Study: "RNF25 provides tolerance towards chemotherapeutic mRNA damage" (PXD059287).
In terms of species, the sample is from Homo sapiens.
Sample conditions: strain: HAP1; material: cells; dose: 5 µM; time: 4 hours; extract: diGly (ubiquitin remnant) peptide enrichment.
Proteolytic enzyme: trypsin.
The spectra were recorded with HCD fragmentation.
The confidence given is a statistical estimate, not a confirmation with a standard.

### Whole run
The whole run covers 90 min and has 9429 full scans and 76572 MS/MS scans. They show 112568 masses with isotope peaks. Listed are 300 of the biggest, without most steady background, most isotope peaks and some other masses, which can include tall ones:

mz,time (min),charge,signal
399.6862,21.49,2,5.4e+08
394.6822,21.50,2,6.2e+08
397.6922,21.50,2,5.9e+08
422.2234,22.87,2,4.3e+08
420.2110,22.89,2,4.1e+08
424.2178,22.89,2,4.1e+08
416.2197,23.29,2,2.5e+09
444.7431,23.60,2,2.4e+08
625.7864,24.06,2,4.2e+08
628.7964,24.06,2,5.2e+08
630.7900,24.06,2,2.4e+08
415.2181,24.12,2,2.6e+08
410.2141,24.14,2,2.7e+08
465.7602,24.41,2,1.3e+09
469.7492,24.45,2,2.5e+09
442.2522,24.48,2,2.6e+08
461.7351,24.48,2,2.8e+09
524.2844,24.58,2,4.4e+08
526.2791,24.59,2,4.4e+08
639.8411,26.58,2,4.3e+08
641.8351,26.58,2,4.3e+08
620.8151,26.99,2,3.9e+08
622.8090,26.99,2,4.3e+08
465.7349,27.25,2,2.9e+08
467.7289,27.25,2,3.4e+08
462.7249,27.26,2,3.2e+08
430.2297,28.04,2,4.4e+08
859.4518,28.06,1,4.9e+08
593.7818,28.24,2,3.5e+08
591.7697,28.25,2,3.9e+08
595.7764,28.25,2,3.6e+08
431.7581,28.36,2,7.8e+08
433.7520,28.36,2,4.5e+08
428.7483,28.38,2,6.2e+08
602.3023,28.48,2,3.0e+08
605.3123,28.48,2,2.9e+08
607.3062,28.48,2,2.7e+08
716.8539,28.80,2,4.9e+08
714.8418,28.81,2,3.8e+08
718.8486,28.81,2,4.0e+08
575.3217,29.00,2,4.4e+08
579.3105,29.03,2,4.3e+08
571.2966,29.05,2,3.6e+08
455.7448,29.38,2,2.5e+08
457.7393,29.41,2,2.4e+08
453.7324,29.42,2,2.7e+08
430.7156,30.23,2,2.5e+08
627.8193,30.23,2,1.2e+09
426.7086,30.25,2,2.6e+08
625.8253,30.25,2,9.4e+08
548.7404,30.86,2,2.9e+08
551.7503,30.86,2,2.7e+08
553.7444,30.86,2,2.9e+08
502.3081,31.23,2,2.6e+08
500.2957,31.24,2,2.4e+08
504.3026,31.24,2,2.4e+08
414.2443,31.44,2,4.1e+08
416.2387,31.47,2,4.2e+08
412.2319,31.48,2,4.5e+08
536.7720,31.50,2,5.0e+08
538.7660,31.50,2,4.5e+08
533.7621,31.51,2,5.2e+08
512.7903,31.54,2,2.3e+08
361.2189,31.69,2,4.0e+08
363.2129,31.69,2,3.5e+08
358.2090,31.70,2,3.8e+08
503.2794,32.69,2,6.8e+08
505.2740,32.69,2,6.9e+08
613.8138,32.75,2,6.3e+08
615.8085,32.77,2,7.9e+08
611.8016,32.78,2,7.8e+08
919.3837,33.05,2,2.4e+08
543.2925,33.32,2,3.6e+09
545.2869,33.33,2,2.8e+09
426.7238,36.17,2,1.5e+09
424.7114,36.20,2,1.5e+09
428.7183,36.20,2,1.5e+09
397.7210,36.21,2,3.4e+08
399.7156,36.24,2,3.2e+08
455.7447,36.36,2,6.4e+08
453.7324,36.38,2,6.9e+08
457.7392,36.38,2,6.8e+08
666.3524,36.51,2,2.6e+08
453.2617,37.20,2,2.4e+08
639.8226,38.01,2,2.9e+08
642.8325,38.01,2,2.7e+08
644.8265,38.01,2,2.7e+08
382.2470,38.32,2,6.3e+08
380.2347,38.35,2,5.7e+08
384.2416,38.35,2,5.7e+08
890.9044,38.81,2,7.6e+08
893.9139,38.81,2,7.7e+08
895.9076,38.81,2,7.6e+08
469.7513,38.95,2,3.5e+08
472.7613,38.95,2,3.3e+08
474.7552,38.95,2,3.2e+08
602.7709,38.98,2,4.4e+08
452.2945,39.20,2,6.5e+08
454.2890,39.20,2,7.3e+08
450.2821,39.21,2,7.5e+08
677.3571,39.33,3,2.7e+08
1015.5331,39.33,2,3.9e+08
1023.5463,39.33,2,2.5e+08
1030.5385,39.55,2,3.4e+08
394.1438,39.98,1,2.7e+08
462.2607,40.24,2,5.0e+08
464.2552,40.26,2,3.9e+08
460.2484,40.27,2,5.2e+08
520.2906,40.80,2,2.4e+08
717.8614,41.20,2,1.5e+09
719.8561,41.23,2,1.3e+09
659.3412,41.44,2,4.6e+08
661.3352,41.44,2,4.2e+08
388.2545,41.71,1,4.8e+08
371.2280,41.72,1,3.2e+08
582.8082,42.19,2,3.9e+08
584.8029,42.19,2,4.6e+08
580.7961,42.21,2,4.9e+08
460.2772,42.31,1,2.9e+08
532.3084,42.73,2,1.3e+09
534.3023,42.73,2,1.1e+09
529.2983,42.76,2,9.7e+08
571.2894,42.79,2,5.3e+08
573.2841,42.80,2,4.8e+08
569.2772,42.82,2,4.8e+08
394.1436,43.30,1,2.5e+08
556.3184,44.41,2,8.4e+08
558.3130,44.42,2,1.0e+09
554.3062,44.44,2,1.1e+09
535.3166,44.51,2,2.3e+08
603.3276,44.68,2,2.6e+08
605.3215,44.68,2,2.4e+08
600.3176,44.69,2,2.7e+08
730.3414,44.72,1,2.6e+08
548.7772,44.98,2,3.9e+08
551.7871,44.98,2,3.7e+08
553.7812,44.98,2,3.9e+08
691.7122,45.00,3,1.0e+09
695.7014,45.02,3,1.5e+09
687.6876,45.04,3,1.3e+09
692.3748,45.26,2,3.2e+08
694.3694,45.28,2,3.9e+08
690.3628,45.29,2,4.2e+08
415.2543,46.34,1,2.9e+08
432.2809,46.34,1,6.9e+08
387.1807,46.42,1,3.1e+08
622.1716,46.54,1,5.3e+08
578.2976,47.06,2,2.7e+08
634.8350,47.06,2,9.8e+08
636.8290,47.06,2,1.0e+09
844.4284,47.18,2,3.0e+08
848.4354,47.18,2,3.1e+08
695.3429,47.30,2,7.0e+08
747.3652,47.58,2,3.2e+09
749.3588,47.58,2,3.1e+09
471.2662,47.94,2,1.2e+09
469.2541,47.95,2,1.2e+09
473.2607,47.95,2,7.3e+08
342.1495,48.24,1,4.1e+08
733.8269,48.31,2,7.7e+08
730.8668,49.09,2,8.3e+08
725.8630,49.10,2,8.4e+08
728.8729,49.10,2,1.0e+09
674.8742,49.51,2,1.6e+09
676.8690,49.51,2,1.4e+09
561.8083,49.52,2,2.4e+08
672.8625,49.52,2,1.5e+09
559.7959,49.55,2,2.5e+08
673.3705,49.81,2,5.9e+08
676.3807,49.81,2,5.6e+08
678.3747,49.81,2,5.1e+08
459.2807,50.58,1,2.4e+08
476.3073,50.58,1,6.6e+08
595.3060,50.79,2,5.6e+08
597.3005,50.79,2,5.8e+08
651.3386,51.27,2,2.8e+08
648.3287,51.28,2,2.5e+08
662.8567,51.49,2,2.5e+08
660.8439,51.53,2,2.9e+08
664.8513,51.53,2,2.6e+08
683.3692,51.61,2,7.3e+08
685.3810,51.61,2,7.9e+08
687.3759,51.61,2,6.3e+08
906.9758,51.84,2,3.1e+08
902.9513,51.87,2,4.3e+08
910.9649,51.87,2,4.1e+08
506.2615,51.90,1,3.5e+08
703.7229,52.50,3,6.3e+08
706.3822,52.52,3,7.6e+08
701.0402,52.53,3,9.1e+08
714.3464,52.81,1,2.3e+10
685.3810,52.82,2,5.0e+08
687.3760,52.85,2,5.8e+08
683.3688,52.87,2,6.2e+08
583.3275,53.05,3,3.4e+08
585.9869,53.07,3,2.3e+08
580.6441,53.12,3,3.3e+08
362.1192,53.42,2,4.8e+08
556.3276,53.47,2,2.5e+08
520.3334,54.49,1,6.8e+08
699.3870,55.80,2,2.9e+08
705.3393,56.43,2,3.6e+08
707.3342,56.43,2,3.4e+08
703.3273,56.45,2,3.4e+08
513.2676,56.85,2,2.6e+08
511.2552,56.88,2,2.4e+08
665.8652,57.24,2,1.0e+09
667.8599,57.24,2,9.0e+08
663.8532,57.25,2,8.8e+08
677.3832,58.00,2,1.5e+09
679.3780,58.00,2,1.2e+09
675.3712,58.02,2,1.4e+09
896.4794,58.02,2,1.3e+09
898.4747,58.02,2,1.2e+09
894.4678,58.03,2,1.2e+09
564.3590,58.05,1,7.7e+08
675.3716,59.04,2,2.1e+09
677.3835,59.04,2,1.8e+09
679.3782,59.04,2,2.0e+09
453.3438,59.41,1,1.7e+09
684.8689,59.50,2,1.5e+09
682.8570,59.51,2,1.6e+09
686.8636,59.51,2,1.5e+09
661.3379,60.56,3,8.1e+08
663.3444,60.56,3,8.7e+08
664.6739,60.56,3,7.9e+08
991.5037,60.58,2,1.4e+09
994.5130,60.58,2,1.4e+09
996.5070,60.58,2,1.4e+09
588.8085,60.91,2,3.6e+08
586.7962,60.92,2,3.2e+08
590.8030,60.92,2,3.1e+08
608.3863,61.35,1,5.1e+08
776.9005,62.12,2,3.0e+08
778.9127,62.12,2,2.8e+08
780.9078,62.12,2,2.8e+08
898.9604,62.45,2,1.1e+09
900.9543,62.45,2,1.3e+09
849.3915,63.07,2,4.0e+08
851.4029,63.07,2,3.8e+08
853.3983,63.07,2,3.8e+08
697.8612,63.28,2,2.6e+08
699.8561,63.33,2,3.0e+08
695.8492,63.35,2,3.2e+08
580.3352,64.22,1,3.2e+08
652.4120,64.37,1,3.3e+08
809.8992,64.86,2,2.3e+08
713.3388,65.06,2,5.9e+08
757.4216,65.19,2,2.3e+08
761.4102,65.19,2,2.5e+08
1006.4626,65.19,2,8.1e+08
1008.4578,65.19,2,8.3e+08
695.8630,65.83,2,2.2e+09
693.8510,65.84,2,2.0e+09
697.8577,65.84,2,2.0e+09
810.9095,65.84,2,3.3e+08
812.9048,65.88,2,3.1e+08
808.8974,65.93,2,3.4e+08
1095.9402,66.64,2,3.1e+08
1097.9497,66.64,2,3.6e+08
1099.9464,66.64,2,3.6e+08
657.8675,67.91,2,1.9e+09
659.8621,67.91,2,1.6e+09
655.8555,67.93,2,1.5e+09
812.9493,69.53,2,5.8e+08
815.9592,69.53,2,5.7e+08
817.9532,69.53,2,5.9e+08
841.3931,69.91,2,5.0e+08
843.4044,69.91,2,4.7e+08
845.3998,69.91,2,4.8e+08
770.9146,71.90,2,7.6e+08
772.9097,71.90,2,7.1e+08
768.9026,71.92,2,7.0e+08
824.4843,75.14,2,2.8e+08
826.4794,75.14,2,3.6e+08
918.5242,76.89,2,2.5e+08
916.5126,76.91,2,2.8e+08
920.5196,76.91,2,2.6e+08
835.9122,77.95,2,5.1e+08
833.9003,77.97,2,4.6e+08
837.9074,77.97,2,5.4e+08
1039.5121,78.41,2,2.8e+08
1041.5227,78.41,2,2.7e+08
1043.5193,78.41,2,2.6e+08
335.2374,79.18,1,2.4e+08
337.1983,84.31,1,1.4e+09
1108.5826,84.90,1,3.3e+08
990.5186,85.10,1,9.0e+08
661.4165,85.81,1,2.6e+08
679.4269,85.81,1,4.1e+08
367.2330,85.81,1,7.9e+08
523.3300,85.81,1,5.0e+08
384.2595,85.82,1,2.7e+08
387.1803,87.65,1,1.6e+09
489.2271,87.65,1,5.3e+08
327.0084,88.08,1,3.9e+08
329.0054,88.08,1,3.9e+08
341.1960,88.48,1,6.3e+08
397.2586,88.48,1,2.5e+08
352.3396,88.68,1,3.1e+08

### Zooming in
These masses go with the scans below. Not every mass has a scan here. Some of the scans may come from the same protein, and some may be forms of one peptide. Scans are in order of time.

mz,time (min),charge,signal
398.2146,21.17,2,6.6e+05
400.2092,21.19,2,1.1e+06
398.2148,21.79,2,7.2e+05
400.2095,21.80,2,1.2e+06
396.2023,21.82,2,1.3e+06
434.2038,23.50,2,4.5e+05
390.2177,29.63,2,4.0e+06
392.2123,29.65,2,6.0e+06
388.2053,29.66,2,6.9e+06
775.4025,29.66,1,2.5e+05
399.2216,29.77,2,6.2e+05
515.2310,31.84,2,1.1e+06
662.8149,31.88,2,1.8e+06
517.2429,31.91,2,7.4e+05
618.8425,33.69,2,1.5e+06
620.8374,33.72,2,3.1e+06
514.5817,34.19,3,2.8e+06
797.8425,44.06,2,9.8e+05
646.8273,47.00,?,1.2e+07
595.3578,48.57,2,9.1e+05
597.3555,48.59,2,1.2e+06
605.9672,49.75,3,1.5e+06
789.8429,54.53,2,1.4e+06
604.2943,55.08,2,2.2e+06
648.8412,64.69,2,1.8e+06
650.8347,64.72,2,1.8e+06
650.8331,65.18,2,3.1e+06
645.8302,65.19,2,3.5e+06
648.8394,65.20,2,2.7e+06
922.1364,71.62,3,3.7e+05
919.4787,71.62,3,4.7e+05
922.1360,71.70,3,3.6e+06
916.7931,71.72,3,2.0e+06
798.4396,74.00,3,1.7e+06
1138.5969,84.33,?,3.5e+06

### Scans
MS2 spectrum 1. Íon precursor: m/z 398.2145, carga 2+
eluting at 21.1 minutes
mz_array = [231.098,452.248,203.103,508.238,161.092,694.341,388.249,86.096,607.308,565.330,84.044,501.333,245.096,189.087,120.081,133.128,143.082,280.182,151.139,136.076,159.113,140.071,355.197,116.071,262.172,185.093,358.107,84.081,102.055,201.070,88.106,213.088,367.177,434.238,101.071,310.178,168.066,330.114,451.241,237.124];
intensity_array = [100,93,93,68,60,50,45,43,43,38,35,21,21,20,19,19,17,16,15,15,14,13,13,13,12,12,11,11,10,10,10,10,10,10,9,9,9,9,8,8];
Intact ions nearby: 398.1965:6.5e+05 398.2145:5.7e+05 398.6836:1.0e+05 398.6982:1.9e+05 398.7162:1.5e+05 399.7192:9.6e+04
Candidate peptides:
- TEIPM(ox)GK(+4): very high, 99%
Annotated peaks: imm(E-H2O) = 84.04, imm(L/I) = 86.10, imm(E) = 102.06, y1-H2O = 133.13, y1 = 151.14, a2 = 203.10, b2-H2O = 213.09, b2 = 231.10, y3 = 355.20, y4-CH4SO = 388.25, y4-H2O = 434.24, y4 = 452.25, y5-CH4SO = 501.33, y5 = 565.33

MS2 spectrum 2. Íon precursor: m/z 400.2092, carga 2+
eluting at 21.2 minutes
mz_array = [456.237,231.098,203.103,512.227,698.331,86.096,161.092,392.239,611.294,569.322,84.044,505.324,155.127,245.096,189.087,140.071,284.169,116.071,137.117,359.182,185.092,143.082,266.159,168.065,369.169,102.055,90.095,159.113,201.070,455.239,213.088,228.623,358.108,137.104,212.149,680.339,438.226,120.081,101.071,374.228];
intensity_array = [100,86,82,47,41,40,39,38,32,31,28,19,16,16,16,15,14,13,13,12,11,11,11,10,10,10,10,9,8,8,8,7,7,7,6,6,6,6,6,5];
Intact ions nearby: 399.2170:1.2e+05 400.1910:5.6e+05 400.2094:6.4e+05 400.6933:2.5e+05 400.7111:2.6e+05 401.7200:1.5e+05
Against scan 1, the neutral mass is about 3.99 Da heavier. The peaks in common include that scan's b2. Shifted by that mass: that scan's y1 to 155.13, y3 to 359.18, y4 to 456.24, y5 to 569.32.
Candidate peptides:
- TEIPM(ox)GK(+8): very high, 99%
Annotated peaks: imm(E-H2O) = 84.04, imm(L/I) = 86.10, imm(E) = 102.06, y1-H2O = 137.12, y1 = 155.13, a2 = 203.10, y2 = 212.15, b2-H2O = 213.09, y4++ = 228.62, b2 = 231.10, PM(ox) internal = 245.10, y3 = 359.18, y4-CH4SO = 392.24, y4-H2O = 438.23, y4 = 456.24, y5-CH4SO = 505.32, y5 = 569.32

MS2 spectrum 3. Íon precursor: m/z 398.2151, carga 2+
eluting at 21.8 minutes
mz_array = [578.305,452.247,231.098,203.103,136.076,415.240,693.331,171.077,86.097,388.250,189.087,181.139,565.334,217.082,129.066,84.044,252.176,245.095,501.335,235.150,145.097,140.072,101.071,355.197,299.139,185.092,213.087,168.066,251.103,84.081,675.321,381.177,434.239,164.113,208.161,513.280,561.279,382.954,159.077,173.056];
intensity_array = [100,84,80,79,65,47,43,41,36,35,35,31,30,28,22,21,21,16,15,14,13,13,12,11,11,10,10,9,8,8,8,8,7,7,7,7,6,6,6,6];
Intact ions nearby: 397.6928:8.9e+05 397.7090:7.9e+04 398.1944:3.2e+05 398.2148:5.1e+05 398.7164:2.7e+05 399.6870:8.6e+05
The same precursor as scan 1. Recurring here: that scan's b2, y3, y4 and y5.
Candidate peptides:
- TEIPM(ox)GK(+4): very high, 99%
Annotated peaks: imm(E-H2O) = 84.04, imm(L/I) = 86.10, a2 = 203.10, y2 = 208.16, b2-H2O = 213.09, b2 = 231.10, y3 = 355.20, y4-CH4SO = 388.25, y4-H2O = 434.24, y4 = 452.25, y5-CH4SO = 501.34, y5 = 565.33

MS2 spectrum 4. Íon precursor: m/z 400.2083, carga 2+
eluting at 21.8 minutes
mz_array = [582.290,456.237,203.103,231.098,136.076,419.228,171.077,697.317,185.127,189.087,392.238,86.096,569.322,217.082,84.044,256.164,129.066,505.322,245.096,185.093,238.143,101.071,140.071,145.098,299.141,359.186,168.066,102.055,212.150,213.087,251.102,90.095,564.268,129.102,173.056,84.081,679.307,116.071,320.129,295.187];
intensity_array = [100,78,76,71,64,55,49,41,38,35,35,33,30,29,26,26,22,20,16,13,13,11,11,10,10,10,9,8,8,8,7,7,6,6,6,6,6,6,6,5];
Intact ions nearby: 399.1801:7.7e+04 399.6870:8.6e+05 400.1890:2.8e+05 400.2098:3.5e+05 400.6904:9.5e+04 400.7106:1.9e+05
Same precursor as scan 2. The peaks in common include scan 2's b2, y2, y3, y4 and y5.
Candidate peptides:
- TEIPM(ox)GK(+8): very high, 98%
Annotated peaks: imm(E-H2O) = 84.04, imm(L/I) = 86.10, imm(E) = 102.06, a2 = 203.10, y2 = 212.15, b2-H2O = 213.09, b2 = 231.10, y3-CH4SO = 295.19, y3 = 359.19, y4-CH4SO = 392.24, y4 = 456.24, y5-CH4SO = 505.32, y5 = 569.32

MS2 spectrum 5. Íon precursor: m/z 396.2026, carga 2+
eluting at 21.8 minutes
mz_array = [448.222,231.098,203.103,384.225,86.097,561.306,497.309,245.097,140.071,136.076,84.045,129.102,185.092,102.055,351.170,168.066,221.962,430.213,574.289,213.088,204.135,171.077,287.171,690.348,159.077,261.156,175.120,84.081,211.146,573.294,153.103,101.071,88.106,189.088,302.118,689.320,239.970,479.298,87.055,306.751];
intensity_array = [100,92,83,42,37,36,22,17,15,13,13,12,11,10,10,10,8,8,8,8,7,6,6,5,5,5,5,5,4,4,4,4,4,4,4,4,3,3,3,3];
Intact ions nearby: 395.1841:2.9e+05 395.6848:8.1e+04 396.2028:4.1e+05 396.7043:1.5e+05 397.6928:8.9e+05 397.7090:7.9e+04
Against scan 1, the neutral mass is about 4.02 Da lighter. The peaks in common include that scan's b2. Moved by the same mass: that scan's y3 to 351.17, y4 to 448.22, y5 to 561.31.
Candidate peptides:
- TEIPM(ox)GK: very high, 99%
Annotated peaks: imm(E-H2O) = 84.05, imm(K-NH3) = 84.08, imm(L/I) = 86.10, imm(E) = 102.06, y1-H2O = 129.10, a2 = 203.10, y2 = 204.14, IP internal = 211.15, b2-H2O = 213.09, b2 = 231.10, PM(ox) internal = 245.10, y3-CH4SO = 287.17, PM(ox)G internal = 302.12, y3 = 351.17, y4-CH4SO = 384.23, y4-H2O = 430.21, y4 = 448.22, y5-CH4SO = 497.31, y5 = 561.31, y6 = 690.35

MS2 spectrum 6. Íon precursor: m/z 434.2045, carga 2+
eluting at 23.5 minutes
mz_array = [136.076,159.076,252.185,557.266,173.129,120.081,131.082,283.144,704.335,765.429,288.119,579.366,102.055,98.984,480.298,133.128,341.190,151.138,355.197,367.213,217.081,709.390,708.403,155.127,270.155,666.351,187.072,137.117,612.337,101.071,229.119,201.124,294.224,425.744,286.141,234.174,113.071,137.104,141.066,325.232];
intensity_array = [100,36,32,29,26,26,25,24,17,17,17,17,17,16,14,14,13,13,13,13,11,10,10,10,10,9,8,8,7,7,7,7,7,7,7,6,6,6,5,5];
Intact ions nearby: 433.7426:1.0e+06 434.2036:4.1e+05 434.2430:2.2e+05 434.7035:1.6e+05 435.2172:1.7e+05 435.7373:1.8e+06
Candidate peptides:
- YFSEADK(+8): very high, 99%
Annotated peaks: imm(E) = 102.06, imm(F) = 120.08, imm(Y) = 136.08, y1-H2O = 137.12, y1 = 155.13, y2 = 270.16, a2 = 283.14, SEA internal = 288.12, y3 = 341.19, y5 = 557.27, y6 = 704.34

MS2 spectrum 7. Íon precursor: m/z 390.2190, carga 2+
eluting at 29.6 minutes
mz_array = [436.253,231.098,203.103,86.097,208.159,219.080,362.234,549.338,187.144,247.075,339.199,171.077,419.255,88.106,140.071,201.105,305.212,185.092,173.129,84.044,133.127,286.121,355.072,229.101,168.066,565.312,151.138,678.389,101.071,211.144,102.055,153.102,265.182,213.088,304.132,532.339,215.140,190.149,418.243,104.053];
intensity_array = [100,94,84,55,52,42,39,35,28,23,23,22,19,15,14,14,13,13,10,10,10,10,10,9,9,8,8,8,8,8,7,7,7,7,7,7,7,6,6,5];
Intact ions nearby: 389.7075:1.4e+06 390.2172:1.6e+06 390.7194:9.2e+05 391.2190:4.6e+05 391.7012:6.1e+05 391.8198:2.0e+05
Relative to scan 1, the neutral mass is about 15.99 Da lighter. Shared peaks include scan 1's b2 and y1. Shifted by that mass: scan 1's y3 to 339.20, y4 to 436.25, y5 to 549.34.
Candidate peptides:
- TEIPMGK(+4): very high, 99%
Annotated peaks: imm(E-H2O) = 84.04, imm(L/I) = 86.10, imm(E) = 102.06, imm(M) = 104.05, y1-H2O = 133.13, y1 = 151.14, y2-H2O = 190.15, PM-CO internal = 201.11, a2 = 203.10, y2 = 208.16, IP internal = 211.14, b2-H2O = 213.09, PM internal = 229.10, b2 = 231.10, PMG internal = 286.12, y3 = 339.20, y4-H2O = 418.24, y4 = 436.25, y5 = 549.34

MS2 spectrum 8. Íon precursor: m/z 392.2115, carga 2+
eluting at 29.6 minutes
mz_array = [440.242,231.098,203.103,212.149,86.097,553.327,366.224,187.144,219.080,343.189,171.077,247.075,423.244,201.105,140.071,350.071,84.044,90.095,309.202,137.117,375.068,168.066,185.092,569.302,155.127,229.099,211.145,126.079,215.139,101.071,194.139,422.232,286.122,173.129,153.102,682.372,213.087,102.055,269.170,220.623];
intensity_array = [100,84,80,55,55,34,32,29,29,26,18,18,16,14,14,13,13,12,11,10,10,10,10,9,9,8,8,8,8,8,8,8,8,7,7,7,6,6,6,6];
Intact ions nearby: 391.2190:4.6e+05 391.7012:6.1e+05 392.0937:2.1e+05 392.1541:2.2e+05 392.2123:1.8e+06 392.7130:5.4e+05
Compared with scan 4, this peptide measures about 15.99 Da lighter. Recurring here: that scan's b2 and y2. Moved by the same mass: that scan's y3 to 343.19, y4 to 440.24, y5 to 553.33.
Candidate peptides:
- TEIPMGK(+8): very high, 99%
Annotated peaks: imm(E-H2O) = 84.04, imm(L/I) = 86.10, imm(E) = 102.06, y1-H2O = 137.12, y1 = 155.13, y2-H2O = 194.14, PM-CO internal = 201.11, a2 = 203.10, IP internal = 211.15, y2 = 212.15, b2-H2O = 213.09, y4++ = 220.62, PM internal = 229.10, b2 = 231.10, PMG internal = 286.12, y3 = 343.19, y4-H2O = 422.23, y4 = 440.24, y5 = 553.33, y6 = 682.37

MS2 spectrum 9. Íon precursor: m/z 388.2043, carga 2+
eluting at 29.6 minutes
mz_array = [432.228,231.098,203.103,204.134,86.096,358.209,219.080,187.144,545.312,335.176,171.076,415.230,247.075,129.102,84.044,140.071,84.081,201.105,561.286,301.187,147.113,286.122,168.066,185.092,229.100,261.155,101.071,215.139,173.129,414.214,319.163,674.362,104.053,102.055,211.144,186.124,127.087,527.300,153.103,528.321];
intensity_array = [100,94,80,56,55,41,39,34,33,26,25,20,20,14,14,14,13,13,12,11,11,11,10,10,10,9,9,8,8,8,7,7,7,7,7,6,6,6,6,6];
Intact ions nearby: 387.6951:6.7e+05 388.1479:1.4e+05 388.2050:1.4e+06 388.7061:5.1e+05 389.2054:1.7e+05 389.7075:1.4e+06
Against scan 7, the neutral mass is about 4.03 Da lighter. Recurring here: that scan's b2. Shifted by that mass: that scan's y1 to 147.11, y2 to 204.13, y3 to 335.18, y4 to 432.23, y5 to 545.31.
Candidate peptides:
- TEIPMGK: very high, 99%
Annotated peaks: imm(E-H2O) = 84.04, imm(K-NH3) = 84.08, imm(L/I) = 86.10, imm(E) = 102.06, imm(M) = 104.05, y1-H2O = 129.10, y1 = 147.11, y2-H2O = 186.12, PM-CO internal = 201.11, a2 = 203.10, y2 = 204.13, IP internal = 211.14, PM internal = 229.10, b2 = 231.10, PMG internal = 286.12, y3 = 335.18, y4-H2O = 414.21, y4 = 432.23, y5 = 545.31

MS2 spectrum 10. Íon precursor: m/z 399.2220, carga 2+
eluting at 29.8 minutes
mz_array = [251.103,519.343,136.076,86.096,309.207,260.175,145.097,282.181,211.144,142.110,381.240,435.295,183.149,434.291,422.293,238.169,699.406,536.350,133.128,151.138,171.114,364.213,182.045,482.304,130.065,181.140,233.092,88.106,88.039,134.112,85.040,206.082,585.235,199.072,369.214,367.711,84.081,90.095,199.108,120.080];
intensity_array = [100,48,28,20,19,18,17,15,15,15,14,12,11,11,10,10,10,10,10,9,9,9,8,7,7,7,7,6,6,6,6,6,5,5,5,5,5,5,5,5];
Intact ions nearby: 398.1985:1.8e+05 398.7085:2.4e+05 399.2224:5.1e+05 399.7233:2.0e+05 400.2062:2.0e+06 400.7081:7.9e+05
Candidate peptides:
- DYPLASK(+4): very high, 99%
Annotated peaks: imm(L/I) = 86.10, a1 = 88.04, y1-H2O = 133.13, y1-NH3 = 134.11, imm(Y) = 136.08, y1 = 151.14, PL-CO internal = 183.15, PL internal = 211.14, y2 = 238.17, a2 = 251.10, y5++ = 260.18, PLA internal = 282.18, y3 = 309.21, PLAS internal = 369.21, y4 = 422.29, y5 = 519.34

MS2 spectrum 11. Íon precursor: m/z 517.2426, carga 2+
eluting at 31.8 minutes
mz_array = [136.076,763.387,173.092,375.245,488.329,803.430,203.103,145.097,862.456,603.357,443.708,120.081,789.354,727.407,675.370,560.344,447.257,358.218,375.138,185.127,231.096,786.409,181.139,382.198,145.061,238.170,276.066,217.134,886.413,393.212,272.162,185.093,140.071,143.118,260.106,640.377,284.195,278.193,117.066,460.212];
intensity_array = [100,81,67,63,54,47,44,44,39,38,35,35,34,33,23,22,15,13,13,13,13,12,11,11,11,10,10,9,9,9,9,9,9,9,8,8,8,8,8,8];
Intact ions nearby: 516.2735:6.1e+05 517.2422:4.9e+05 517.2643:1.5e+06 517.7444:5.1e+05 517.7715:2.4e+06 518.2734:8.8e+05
Candidate peptides:
- FPGYDSESK(+4): very low, 35%
Annotated peaks: imm(F) = 120.08, imm(Y) = 136.08, a2 = 217.13, y2 = 238.17, y8++ = 443.71, y7 = 789.35, y8 = 886.41

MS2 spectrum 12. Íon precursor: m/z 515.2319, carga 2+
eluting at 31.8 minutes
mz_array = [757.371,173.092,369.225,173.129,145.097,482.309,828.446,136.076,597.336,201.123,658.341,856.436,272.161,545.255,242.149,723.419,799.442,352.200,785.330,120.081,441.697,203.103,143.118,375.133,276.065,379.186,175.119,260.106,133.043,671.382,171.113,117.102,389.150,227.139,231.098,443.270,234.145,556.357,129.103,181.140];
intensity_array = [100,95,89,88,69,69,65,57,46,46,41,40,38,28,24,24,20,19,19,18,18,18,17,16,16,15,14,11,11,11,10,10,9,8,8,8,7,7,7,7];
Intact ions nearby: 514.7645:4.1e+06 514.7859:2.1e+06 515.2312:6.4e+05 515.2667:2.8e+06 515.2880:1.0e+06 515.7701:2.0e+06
Candidate peptides:
- FPGYDSESK: high, 90%
Annotated peaks: imm(F) = 120.08, y1-H2O = 129.10, imm(Y) = 136.08, y2 = 234.15, y8++ = 441.70, y7 = 785.33

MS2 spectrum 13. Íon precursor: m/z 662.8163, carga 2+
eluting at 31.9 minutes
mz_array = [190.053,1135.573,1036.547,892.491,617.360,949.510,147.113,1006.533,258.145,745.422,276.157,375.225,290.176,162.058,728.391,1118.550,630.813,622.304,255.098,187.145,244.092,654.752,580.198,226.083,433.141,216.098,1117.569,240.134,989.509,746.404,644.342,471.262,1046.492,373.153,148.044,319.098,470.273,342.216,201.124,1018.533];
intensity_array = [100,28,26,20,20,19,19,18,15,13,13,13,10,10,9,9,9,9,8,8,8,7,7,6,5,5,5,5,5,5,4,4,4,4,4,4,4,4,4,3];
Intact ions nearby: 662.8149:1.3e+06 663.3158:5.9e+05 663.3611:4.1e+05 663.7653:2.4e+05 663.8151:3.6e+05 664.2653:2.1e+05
Candidate peptides:
- (ac)-M(ox)ENFQK(gg)VEK: very high, 99%
Annotated peaks: y1 = 147.11, a1 = 162.06, b1 = 190.05, EN-CO internal = 216.10, EN-H2O internal = 226.08, EN internal = 244.09, b2-CH4SO = 255.10, y2-H2O = 258.15, y2 = 276.16, b2 = 319.10, K(gg)V internal = 342.22, y3 = 375.23, b3 = 433.14, QK(gg)V internal = 470.27, b4 = 580.20, y4 = 617.36, p-CH4SO++ = 630.81, y5-NH3 = 728.39, y5 = 745.42, y6 = 892.49, y7-NH3 = 989.51, y7 = 1006.53, y8-H2O = 1117.57, y8-NH3 = 1118.55, y8 = 1135.57

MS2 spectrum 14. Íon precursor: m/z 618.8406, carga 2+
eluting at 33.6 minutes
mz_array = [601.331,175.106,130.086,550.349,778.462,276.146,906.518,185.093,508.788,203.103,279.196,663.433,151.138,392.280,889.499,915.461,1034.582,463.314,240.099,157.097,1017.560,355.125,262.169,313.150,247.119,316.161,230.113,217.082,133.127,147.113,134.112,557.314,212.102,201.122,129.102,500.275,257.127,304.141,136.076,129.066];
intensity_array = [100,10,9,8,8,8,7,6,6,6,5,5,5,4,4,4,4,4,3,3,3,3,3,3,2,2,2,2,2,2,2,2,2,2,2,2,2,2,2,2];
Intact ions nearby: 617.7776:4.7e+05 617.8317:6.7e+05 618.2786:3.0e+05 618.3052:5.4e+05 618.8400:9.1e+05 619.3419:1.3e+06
Candidate peptides:
- TTQQDLSALQK(+4): very high, 99%
Annotated peaks: y1-H2O = 133.13, y1-NH3 = 134.11, y1 = 151.14, a2 = 175.11, b2-H2O = 185.09, b2 = 203.10, y2-NH3 = 262.17, y2 = 279.20, b3-H2O = 313.15, y3 = 392.28, y4 = 463.31, y9-H2O++ = 508.79, y5 = 550.35, y6 = 663.43, y7 = 778.46, y8-NH3 = 889.50, y8 = 906.52, y9-NH3 = 1017.56, y9 = 1034.58

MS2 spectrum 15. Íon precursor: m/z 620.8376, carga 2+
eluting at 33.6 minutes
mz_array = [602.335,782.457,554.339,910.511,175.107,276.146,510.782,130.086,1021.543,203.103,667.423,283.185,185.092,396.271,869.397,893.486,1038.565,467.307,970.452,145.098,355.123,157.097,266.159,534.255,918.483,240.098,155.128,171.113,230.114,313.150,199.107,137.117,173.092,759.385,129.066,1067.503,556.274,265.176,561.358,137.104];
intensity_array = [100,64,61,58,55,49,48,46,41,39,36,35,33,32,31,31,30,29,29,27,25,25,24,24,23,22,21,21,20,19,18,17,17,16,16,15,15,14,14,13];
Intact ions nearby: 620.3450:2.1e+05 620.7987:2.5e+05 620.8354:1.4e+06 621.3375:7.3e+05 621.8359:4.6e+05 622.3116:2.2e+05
Compared with scan 14, this peptide measures about 3.99 Da heavier. Recurring here: scan 14's b2. Moved by the same mass: scan 14's y1 to 155.13, y2 to 283.19, y3 to 396.27, y4 to 467.31, y5 to 554.34.
Candidate peptides:
- TTQQDLSALQK(+8): very high, 99%
Annotated peaks: y1-H2O = 137.12, y1 = 155.13, a2 = 175.11, b2-H2O = 185.09, b2 = 203.10, TQ internal = 230.11, y2-H2O = 265.18, y2-NH3 = 266.16, y2 = 283.19, b3-H2O = 313.15, y3 = 396.27, y4 = 467.31, y9-H2O++ = 510.78, y5 = 554.34, y6 = 667.42, y7 = 782.46, y8-NH3 = 893.49, y8 = 910.51, y9-NH3 = 1021.54, y9 = 1038.57

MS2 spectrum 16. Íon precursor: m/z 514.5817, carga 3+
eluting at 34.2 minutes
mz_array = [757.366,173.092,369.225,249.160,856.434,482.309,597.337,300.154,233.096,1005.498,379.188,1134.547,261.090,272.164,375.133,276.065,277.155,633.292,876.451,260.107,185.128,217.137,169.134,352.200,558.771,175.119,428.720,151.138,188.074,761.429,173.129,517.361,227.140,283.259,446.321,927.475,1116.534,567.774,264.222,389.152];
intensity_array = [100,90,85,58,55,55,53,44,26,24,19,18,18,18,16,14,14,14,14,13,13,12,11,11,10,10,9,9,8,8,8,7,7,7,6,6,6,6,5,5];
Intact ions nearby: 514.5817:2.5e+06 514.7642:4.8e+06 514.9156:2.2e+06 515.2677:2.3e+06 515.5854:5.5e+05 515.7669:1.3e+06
Candidate peptides:
- YLMEEDEDAYK(+4)K(+4): very high, 99%
Annotated peaks: y1 = 151.14, a2 = 249.16, b2 = 277.16, y2 = 283.26, y3 = 446.32, y4 = 517.36, y9-H2O++ = 558.77, y9++ = 567.77, y10++ = 633.29, y6 = 761.43, y7 = 876.45, y8 = 1005.50, y9-H2O = 1116.53, y9 = 1134.55

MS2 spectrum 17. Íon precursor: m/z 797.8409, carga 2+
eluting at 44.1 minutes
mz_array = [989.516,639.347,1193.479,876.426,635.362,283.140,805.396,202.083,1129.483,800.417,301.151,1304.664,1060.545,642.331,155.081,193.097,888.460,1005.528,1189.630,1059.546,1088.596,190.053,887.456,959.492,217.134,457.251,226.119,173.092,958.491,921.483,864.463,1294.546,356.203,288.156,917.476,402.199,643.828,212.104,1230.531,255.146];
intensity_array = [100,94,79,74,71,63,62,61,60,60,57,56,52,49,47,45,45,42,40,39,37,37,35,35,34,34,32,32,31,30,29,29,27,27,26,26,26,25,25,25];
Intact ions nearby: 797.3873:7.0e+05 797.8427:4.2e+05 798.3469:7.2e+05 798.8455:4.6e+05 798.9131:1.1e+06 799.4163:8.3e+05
Candidate peptides:
- NSVTPDM(ox)MEEMYK(+4): very low, 20%
- NSVTPDMM(ox)EEMYK(+4): very low, 20%
- NSVTPDMMEEM(ox)YK(+4): very low, 15%
Positional isomers that this scan does not fully resolve.
Annotated peaks under the best match: b2 = 202.08, b3-H2O = 283.14, b3 = 301.15, b4 = 402.20, y9-CH4SO = 1129.48, y9 = 1193.48, y10-CH4SO = 1230.53

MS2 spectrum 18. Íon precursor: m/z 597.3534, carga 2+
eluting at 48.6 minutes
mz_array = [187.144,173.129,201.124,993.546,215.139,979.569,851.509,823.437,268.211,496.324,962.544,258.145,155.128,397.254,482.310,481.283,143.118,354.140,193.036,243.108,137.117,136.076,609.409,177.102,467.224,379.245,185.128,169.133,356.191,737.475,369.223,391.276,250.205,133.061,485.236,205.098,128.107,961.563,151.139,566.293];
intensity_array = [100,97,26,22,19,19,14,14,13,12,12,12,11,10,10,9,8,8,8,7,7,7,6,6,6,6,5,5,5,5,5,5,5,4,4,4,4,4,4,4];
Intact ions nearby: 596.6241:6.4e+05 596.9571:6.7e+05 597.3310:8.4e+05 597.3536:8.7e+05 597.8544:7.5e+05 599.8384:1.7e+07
Candidate peptides:
- TLQNQLVELK(+8): very high, 99%
Annotated peaks: y1-H2O = 137.12, y1 = 155.13, a2 = 187.14, b2 = 215.14, QN internal = 243.11, y2 = 268.21, LQN internal = 356.19, y3-H2O = 379.25, y3 = 397.25, y8-H2O++ = 481.28, y4 = 496.32, y5 = 609.41, y6 = 737.48, y7 = 851.51, y8-H2O = 961.56, y8-NH3 = 962.54, y8 = 979.57

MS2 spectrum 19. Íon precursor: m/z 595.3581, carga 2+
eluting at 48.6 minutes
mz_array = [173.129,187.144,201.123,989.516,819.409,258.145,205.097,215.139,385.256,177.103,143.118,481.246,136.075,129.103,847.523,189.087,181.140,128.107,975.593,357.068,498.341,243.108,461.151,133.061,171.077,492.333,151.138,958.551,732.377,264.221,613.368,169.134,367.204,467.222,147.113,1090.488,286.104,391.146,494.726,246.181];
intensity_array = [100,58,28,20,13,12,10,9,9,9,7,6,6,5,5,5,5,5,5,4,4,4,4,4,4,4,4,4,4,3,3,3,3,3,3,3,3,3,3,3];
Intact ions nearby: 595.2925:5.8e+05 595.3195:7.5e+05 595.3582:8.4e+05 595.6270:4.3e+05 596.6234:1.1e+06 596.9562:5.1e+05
Compared with scan 18, the neutral mass is about 3.99 Da lighter. Recurring here: scan 18's b2. Shifted by that mass: that scan's y1 to 151.14, y2 to 264.22, y4 to 492.33, y7 to 847.52, y8 to 975.59.
Candidate peptides:
- TLQNQLVELK(+4): moderate, 70%
Annotated peaks: y1 = 151.14, a2 = 187.14, b2 = 215.14, y2 = 264.22, y4 = 492.33, y7 = 847.52, y8-NH3 = 958.55, y8 = 975.59

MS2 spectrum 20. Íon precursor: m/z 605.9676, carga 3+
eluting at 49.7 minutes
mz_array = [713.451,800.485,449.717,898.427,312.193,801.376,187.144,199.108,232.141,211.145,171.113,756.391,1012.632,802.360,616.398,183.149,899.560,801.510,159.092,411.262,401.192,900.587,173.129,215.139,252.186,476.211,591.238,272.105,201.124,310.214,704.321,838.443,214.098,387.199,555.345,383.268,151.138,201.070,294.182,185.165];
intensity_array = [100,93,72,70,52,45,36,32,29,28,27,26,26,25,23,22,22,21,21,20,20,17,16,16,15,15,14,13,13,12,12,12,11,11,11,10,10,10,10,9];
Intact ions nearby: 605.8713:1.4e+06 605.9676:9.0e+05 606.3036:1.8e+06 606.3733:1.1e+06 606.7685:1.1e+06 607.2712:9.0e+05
Candidate peptides:
- QDFSK(gg)VVPPLDEDGR: high, 90%
Annotated peaks: y2 = 232.14, VPP internal = 294.18, y7++ = 401.19, y8++ = 449.72, y4 = 476.21, y5 = 591.24, y6 = 704.32, y7 = 801.38, y8 = 898.43

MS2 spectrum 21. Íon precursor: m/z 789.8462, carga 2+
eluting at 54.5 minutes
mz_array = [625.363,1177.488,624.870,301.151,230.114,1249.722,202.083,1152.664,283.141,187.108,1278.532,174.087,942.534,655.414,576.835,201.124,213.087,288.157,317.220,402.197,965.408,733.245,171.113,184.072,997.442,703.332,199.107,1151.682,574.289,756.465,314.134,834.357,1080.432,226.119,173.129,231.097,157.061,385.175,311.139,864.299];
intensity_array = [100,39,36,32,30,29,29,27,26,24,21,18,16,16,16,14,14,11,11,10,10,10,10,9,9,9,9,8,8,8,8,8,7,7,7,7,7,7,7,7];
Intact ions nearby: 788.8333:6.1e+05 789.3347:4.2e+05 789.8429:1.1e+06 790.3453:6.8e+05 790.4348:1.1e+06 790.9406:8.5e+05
Candidate peptides:
- NSVTPDMMEEMYK(+4): very high, 99%
Annotated peaks: a2 = 174.09, b2-H2O = 184.07, b2 = 202.08, b3-H2O = 283.14, SVT internal = 288.16, b3 = 301.15, TPD internal = 314.13, b4-NH3 = 385.18, b4 = 402.20, y4 = 574.29, y5 = 703.33, y6 = 834.36, y7 = 965.41, y8 = 1080.43, y9 = 1177.49, y10 = 1278.53

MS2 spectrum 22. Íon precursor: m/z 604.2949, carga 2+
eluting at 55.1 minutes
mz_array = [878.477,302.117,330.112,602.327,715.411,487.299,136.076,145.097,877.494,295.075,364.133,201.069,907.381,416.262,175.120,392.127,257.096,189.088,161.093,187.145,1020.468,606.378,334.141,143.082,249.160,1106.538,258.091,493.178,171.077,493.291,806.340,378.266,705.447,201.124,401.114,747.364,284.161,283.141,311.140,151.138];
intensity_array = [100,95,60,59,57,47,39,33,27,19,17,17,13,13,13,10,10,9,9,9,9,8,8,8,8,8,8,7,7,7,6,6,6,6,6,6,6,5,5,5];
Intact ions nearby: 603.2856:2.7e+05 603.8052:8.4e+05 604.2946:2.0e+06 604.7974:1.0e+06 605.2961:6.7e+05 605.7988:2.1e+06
Candidate peptides:
- TC[+125.0477]YLDAGLAR: high, 90%
Annotated peaks: imm(Y) = 136.08, y1 = 175.12, a2 = 302.12, b2 = 330.11, C[+125.0477]Y-CO internal = 364.13, C[+125.0477]Y internal = 392.13, y4 = 416.26, y5 = 487.30, b3 = 493.18, y6 = 602.33, y7 = 715.41, y8 = 878.48, y9 = 1106.54

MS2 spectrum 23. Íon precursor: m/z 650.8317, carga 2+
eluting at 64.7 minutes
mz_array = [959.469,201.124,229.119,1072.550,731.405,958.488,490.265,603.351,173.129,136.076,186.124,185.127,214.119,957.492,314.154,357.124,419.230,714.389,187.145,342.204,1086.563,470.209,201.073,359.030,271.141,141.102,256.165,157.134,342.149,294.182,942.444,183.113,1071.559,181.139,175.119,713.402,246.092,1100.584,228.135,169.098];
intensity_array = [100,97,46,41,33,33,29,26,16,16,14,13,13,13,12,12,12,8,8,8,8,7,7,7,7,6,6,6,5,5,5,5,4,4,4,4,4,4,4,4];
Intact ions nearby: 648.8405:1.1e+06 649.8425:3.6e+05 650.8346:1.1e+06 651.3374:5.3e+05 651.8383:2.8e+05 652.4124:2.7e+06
Candidate peptides:
- DIIC[+125.0477]QIAYAR[+10.0083]: high, 90%
Annotated peaks: imm(Y) = 136.08, y1 = 185.13, a2 = 201.12, b2 = 229.12, y2 = 256.17, IC[+125.0477]-CO internal = 314.15, IC[+125.0477] internal = 342.15, b3 = 342.20, C[+125.0477]Q internal = 357.12, y3 = 419.23, IC[+125.0477]Q internal = 470.21, y4 = 490.27, y5 = 603.35, y6-NH3 = 714.39, y6 = 731.41, y7-NH3 = 942.44, y7 = 959.47, y8 = 1072.55

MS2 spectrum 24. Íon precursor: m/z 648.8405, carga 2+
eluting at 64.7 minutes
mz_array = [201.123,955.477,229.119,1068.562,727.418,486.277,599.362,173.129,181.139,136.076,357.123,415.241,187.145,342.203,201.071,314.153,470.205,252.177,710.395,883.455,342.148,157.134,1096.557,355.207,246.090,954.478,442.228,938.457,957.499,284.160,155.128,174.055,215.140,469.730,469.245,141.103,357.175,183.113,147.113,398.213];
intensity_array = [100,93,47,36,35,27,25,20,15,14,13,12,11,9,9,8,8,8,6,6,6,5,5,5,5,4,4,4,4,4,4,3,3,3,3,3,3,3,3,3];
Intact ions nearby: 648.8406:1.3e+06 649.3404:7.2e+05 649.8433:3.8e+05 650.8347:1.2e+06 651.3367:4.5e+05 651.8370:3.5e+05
Against scan 23, this peptide measures about 3.98 Da lighter. Shared peaks include scan 23's b2 and b3. Moved by the same mass: scan 23's y1 to 181.14, y2 to 252.18, y3 to 415.24, y4 to 486.28, y5 to 599.36.
Candidate peptides:
- DIIC[+125.0477]QIAYAR[+6.0201]: high, 90%
Annotated peaks: imm(Y) = 136.08, y1 = 181.14, a2 = 201.12, b2 = 229.12, y2 = 252.18, IC[+125.0477]-CO internal = 314.15, IC[+125.0477] internal = 342.15, b3 = 342.20, C[+125.0477]Q internal = 357.12, y3-NH3 = 398.21, y3 = 415.24, y7-NH3++ = 469.73, IC[+125.0477]Q internal = 470.21, y4 = 486.28, y5 = 599.36, y6-NH3 = 710.40, y6 = 727.42, y7-NH3 = 938.46, y7 = 955.48, y8 = 1068.56

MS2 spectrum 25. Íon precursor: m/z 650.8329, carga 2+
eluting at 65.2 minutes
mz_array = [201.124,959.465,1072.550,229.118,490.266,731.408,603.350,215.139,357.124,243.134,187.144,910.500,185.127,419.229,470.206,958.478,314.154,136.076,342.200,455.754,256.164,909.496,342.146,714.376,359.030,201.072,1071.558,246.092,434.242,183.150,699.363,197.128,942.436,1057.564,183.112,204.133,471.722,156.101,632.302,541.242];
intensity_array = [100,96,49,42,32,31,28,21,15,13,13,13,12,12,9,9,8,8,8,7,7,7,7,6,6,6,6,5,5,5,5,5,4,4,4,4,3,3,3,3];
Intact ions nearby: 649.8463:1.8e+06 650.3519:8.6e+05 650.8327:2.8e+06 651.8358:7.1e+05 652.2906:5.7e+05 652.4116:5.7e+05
Same precursor as scan 23. The peaks in common include that scan's y1, y2, y3, y4, y5, y6, y7 and y8.
Candidate peptides:
- DIIC[+125.0477]QIAYAR[+10.0083]: high, 90%
Annotated peaks: imm(Y) = 136.08, y1 = 185.13, a2 = 201.12, b2 = 229.12, y2 = 256.16, IC[+125.0477]-CO internal = 314.15, IC[+125.0477] internal = 342.15, b3 = 342.20, C[+125.0477]Q internal = 357.12, y3 = 419.23, IC[+125.0477]Q internal = 470.21, y7-NH3++ = 471.72, y4 = 490.27, C[+125.0477]QIA internal = 541.24, y5 = 603.35, y6-NH3 = 714.38, y6 = 731.41, y7-NH3 = 942.44, y7 = 959.47, y8 = 1072.55

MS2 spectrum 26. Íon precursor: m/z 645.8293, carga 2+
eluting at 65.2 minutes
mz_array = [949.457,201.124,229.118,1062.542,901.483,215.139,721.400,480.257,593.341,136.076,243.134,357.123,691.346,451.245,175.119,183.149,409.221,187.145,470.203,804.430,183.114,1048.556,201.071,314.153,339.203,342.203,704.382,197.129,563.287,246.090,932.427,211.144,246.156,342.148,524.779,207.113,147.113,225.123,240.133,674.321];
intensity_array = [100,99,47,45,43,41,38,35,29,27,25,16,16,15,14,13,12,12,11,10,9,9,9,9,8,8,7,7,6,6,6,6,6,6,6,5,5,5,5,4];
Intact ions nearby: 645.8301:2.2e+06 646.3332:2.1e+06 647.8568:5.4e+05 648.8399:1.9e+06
Relative to scan 24, this peptide measures about 6.02 Da lighter. Recurring here: that scan's b2 and b3. Shifted by that mass: that scan's y1 to 175.12, y2 to 246.16, y3 to 409.22, y4 to 480.26, y5 to 593.34.
Candidate peptides:
- DIIC[+125.0477]QIAYAR: high, 90%
Annotated peaks: imm(Y) = 136.08, y1 = 175.12, a2 = 201.12, b2 = 229.12, y2 = 246.16, IC[+125.0477]-CO internal = 314.15, IC[+125.0477] internal = 342.15, b3 = 342.20, C[+125.0477]Q internal = 357.12, y3 = 409.22, y4 = 480.26, y5 = 593.34, y6 = 721.40, y7-NH3 = 932.43, y7 = 949.46, y8 = 1062.54

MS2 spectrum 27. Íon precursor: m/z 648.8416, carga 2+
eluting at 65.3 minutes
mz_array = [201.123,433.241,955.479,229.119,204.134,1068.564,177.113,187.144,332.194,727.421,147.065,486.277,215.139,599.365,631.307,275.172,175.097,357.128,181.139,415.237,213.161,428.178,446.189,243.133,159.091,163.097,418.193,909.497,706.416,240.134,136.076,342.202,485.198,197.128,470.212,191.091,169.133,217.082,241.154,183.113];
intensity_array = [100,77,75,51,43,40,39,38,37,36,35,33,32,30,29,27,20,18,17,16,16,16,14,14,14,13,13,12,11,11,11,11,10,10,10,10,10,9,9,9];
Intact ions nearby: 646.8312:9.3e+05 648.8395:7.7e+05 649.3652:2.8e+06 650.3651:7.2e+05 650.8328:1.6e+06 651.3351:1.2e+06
Same precursor as scan 24. Shared peaks include scan 24's b3, y1, y3, y4, y5, y6, y7 and y8.
Candidate peptides:
- DIIC[+125.0477]QIAYAR[+6.0201]: high, 90%
Annotated peaks: imm(Y) = 136.08, y1 = 181.14, a2 = 201.12, b2 = 229.12, b3 = 342.20, y3 = 415.24, y4 = 486.28, y5 = 599.37, y6 = 727.42, y7 = 955.48, y8 = 1068.56

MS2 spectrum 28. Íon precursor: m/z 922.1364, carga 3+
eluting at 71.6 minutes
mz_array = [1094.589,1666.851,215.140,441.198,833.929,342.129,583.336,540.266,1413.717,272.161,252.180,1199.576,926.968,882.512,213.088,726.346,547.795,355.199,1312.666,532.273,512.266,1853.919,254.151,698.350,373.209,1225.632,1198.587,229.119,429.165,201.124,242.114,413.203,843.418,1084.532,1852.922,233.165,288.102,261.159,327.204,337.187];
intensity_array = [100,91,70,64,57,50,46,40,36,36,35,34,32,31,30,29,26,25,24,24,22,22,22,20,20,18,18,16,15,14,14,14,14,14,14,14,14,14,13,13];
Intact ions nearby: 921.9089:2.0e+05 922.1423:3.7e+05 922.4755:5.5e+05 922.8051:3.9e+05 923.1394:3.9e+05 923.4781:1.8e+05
Candidate peptides:
- TLGTPDEVVWPGVTSMPDYK(+8)PSFPK(+8): very high, 99%
Annotated peaks: VT internal = 201.12, PD internal = 213.09, b2 = 215.14, EV internal = 229.12, y2 = 252.18, b3-H2O = 254.15, b3 = 272.16, PDE internal = 342.13, b4-H2O = 355.20, b4 = 373.21, PDEV internal = 441.20, PDEVV internal = 540.27, y9++ = 547.80, y5 = 583.34, y12-H2O++ = 698.35, PDEVVW internal = 726.35, y15++ = 833.93, y7 = 882.51, y16++ = 926.97, y9 = 1094.59, y10 = 1225.63, y11 = 1312.67, y12 = 1413.72, y15 = 1666.85, y16 = 1852.92, y16 isotope = 1853.92

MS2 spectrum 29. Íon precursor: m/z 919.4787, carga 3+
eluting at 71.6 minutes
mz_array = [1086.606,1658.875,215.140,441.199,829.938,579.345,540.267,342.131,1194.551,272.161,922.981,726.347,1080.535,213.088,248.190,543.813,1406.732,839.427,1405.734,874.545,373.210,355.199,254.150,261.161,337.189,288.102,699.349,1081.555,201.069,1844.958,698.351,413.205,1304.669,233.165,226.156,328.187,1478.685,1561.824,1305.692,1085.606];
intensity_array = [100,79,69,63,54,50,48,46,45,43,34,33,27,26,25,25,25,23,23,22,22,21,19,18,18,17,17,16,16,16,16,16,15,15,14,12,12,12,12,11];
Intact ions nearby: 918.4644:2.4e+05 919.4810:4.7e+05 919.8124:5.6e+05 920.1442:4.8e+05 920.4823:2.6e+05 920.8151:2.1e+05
Compared with scan 28, this peptide measures about 7.97 Da lighter. Shared peaks include scan 28's b2, b3 and b4. Moved by the same mass, divided by the ion's charge: scan 28's y9 to 1086.61, y9++ to 543.81, y11 to 1304.67, y12 to 1405.73, y15 to 1658.88.
Candidate peptides:
- TLGTPDEVVWPGVTSMPDYK(+4)PSFPK(+4): high, 90%
Annotated peaks: PD internal = 213.09, b2 = 215.14, y2 = 248.19, b3-H2O = 254.15, b3 = 272.16, EVV internal = 328.19, PDE internal = 342.13, b4-H2O = 355.20, b4 = 373.21, PDEV internal = 441.20, PDEVV internal = 540.27, y9++ = 543.81, y5 = 579.35, PDEVVW internal = 726.35, y15++ = 829.94, y16++ = 922.98, b10-H2O = 1080.54, y9 = 1086.61, y11 = 1304.67, y12 = 1405.73, y12 isotope = 1406.73, y14 = 1561.82, y15 = 1658.88, y16 = 1844.96

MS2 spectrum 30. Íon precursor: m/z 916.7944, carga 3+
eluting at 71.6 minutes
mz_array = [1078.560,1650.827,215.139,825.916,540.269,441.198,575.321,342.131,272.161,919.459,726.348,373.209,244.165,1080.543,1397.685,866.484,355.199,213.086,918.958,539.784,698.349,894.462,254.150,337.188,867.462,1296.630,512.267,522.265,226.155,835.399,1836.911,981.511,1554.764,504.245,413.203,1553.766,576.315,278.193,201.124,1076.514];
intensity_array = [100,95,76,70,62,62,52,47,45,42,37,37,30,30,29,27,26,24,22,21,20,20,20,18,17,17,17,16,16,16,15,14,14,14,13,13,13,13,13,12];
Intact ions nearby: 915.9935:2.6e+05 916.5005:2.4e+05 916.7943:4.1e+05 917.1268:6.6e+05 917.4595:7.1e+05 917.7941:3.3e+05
Compared with scan 29, the neutral mass is about 8.05 Da lighter. The peaks in common include that scan's b2, b3 and b4. Shifted by that mass, divided by the ion's charge: scan 29's y9 to 1078.56, y9++ to 539.78, y11 to 1296.63, y12 to 1397.69, y14 to 1553.77.
Candidate peptides:
- TLGTPDEVVWPGVTSMPDYKPSFPK: very high, 99%
Annotated peaks: VT internal = 201.12, PD internal = 213.09, b2 = 215.14, y2-H2O = 226.16, y2 = 244.17, b3-H2O = 254.15, b3 = 272.16, PDE internal = 342.13, b4-H2O = 355.20, b4 = 373.21, PDEV internal = 441.20, PDYK internal = 504.25, y9++ = 539.78, PDEVV internal = 540.27, y5 = 575.32, PDEVVW internal = 726.35, y15++ = 825.92, y7 = 866.48, b9-H2O = 894.46, y16++ = 918.96, y16++ isotope = 919.46, y8 = 981.51, y9 = 1078.56, b10-H2O = 1080.54, y11 = 1296.63, y12 = 1397.69, y14 = 1553.77, y14 isotope = 1554.76, y15 = 1650.83, y16 = 1836.91

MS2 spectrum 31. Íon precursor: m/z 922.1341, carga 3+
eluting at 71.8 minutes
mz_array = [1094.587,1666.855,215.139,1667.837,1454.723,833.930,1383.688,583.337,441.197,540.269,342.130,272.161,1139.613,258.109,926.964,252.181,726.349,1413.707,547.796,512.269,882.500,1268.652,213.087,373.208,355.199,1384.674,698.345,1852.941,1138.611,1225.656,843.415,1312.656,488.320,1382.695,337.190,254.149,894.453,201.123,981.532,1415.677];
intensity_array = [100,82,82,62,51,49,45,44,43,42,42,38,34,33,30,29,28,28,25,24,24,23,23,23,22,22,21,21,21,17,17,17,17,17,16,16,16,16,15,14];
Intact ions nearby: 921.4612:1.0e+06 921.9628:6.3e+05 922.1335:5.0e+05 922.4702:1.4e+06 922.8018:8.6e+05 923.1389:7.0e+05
The same precursor as scan 28 and at about the same time. The peaks in common include that scan's y9, y9++, y11, y12, y15, y15++, y16 and y16++.
Candidate peptides:
- TLGTPDEVVWPGVTSMPDYK(+8)PSFPK(+8): high, 90%
Annotated peaks: VT internal = 201.12, PD internal = 213.09, b2 = 215.14, y2 = 252.18, b3-H2O = 254.15, b3 = 272.16, PDE internal = 342.13, b4-H2O = 355.20, b4 = 373.21, PDEV internal = 441.20, PDEVV internal = 540.27, y9++ = 547.80, y5 = 583.34, y12-H2O++ = 698.35, PDEVVW internal = 726.35, y15++ = 833.93, y7 = 882.50, b9-H2O = 894.45, y16++ = 926.96, y9 = 1094.59, y11 = 1312.66, p++ = 1382.70, y12 = 1413.71, y15 = 1666.86, y16 = 1852.94

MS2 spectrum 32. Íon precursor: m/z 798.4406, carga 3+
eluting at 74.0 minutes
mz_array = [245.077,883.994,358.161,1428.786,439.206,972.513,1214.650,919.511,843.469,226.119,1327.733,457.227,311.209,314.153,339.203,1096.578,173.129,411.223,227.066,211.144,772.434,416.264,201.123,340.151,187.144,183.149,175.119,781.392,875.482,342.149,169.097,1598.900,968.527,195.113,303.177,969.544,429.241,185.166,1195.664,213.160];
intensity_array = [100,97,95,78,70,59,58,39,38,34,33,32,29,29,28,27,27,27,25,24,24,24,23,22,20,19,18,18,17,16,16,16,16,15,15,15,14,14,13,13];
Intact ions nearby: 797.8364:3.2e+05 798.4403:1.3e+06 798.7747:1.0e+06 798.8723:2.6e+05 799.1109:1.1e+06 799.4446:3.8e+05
Candidate peptides:
- EDLVVAPAGITLK(gg)EANEILQR: very high, 99%
Annotated peaks: AP internal = 169.10, y1 = 175.12, LV-CO internal = 185.17, LV internal = 213.16, PAG internal = 226.12, b2-H2O = 227.07, b2 = 245.08, y2 = 303.18, VAPA internal = 339.20, b3-H2O = 340.15, b3 = 358.16, y3 = 416.26, b4 = 457.23, y6 = 772.43, y7 = 843.47, y15-NH3++ = 875.48, y15++ = 883.99, y16++ = 919.51, y8 = 972.51, y9 = 1214.65, y10 = 1327.73, y11 = 1428.79, y13 = 1598.90

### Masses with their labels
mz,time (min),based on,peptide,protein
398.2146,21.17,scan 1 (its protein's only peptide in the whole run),TEIPM(ox)GK(+4),LIAS (rests on one peptide)
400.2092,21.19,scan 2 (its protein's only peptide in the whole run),TEIPM(ox)GK(+8),LIAS (rests on one peptide)
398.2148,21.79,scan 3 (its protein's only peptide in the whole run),TEIPM(ox)GK(+4),LIAS (rests on one peptide)
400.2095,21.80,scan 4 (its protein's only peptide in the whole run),TEIPM(ox)GK(+8),LIAS (rests on one peptide)
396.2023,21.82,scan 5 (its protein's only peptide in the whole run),TEIPM(ox)GK,LIAS (rests on one peptide)
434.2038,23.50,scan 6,YFSEADK(+8),IMPDH2
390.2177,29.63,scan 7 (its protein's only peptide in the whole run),TEIPMGK(+4),LIAS (rests on one peptide)
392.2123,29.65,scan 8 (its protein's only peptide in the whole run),TEIPMGK(+8),LIAS (rests on one peptide)
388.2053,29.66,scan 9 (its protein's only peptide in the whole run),TEIPMGK,LIAS (rests on one peptide)
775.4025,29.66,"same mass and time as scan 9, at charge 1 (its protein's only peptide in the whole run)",TEIPMGK,LIAS (rests on one peptide)
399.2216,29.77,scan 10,DYPLASK(+4),IMPDH2 (or a close relative)
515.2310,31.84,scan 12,FPGYDSESK,RPL5
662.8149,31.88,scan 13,(ac)-M(ox)ENFQK(gg)VEK,CDK2
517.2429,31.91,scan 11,FPGYDSESK(+4) (only a guess),"RPL5, if the peptide is right"
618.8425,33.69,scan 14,TTQQDLSALQK(+4),MACF1
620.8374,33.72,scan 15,TTQQDLSALQK(+8),MACF1
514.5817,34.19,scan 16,YLMEEDEDAYK(+4)K(+4),RPL5
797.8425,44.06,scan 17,NSVTPDM(ox)MEEMYK(+4) (only a guess),"RPL5, if the peptide is right"
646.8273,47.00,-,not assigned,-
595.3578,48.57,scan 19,TLQNQLVELK(+4) (uncertain),"MACF1, if the peptide is right"
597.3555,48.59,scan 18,TLQNQLVELK(+8),MACF1
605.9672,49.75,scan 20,QDFSK(gg)VVPPLDEDGR,CDK2
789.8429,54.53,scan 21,NSVTPDMMEEMYK(+4),RPL5
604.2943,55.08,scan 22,TC[+125.0477]YLDAGLAR,RPL5
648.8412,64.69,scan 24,DIIC[+125.0477]QIAYAR[+6.0201],RPL5
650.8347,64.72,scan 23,DIIC[+125.0477]QIAYAR[+10.0083],RPL5
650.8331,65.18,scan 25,DIIC[+125.0477]QIAYAR[+10.0083],RPL5
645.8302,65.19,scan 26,DIIC[+125.0477]QIAYAR,RPL5
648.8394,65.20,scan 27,DIIC[+125.0477]QIAYAR[+6.0201],RPL5
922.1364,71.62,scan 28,TLGTPDEVVWPGVTSMPDYK(+8)PSFPK(+8),CDK2
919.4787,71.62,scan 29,TLGTPDEVVWPGVTSMPDYK(+4)PSFPK(+4),CDK2
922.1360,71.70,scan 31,TLGTPDEVVWPGVTSMPDYK(+8)PSFPK(+8),CDK2
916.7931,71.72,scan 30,TLGTPDEVVWPGVTSMPDYKPSFPK,CDK2
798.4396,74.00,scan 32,EDLVVAPAGITLK(gg)EANEILQR,IMPDH2
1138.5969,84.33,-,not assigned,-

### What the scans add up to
- Scans 6, 10 and 32: 3 peptides of Inosine-5'-monophosphate dehydrogenase 2 (IMPDH2, P12268). These scans cover residues 183-203, 232-238 and 430-436 of its 514 residues. 1 of the peptides could also come from a close relative.
- Scans 12, 16, 21, 22, 23, 24, 25, 26 and 27: 5 peptides of Large ribosomal subunit protein uL18 (RPL5, P46777). These scans cover residues 59-68, 143-152, 180-188, 210-221 and 229-241 of its 297 residues. Scans 11 and 17 may belong here too.
- Scans 13, 20, 28, 29, 30 and 31: 3 peptides of Cyclin-dependent kinase 2 (CDK2, P24941). These scans cover residues 1-9, 218-242 and 246-260 of its 298 residues.
- Scans 14, 15 and 18: 2 peptides of Microtubule-actin cross-linking factor 1, isoforms 1/2/3/4/5 (MACF1, Q9UPN3). These scans cover residues 3644-3654 and 4877-4886 of its 7388 residues. Scan 19 may belong here too.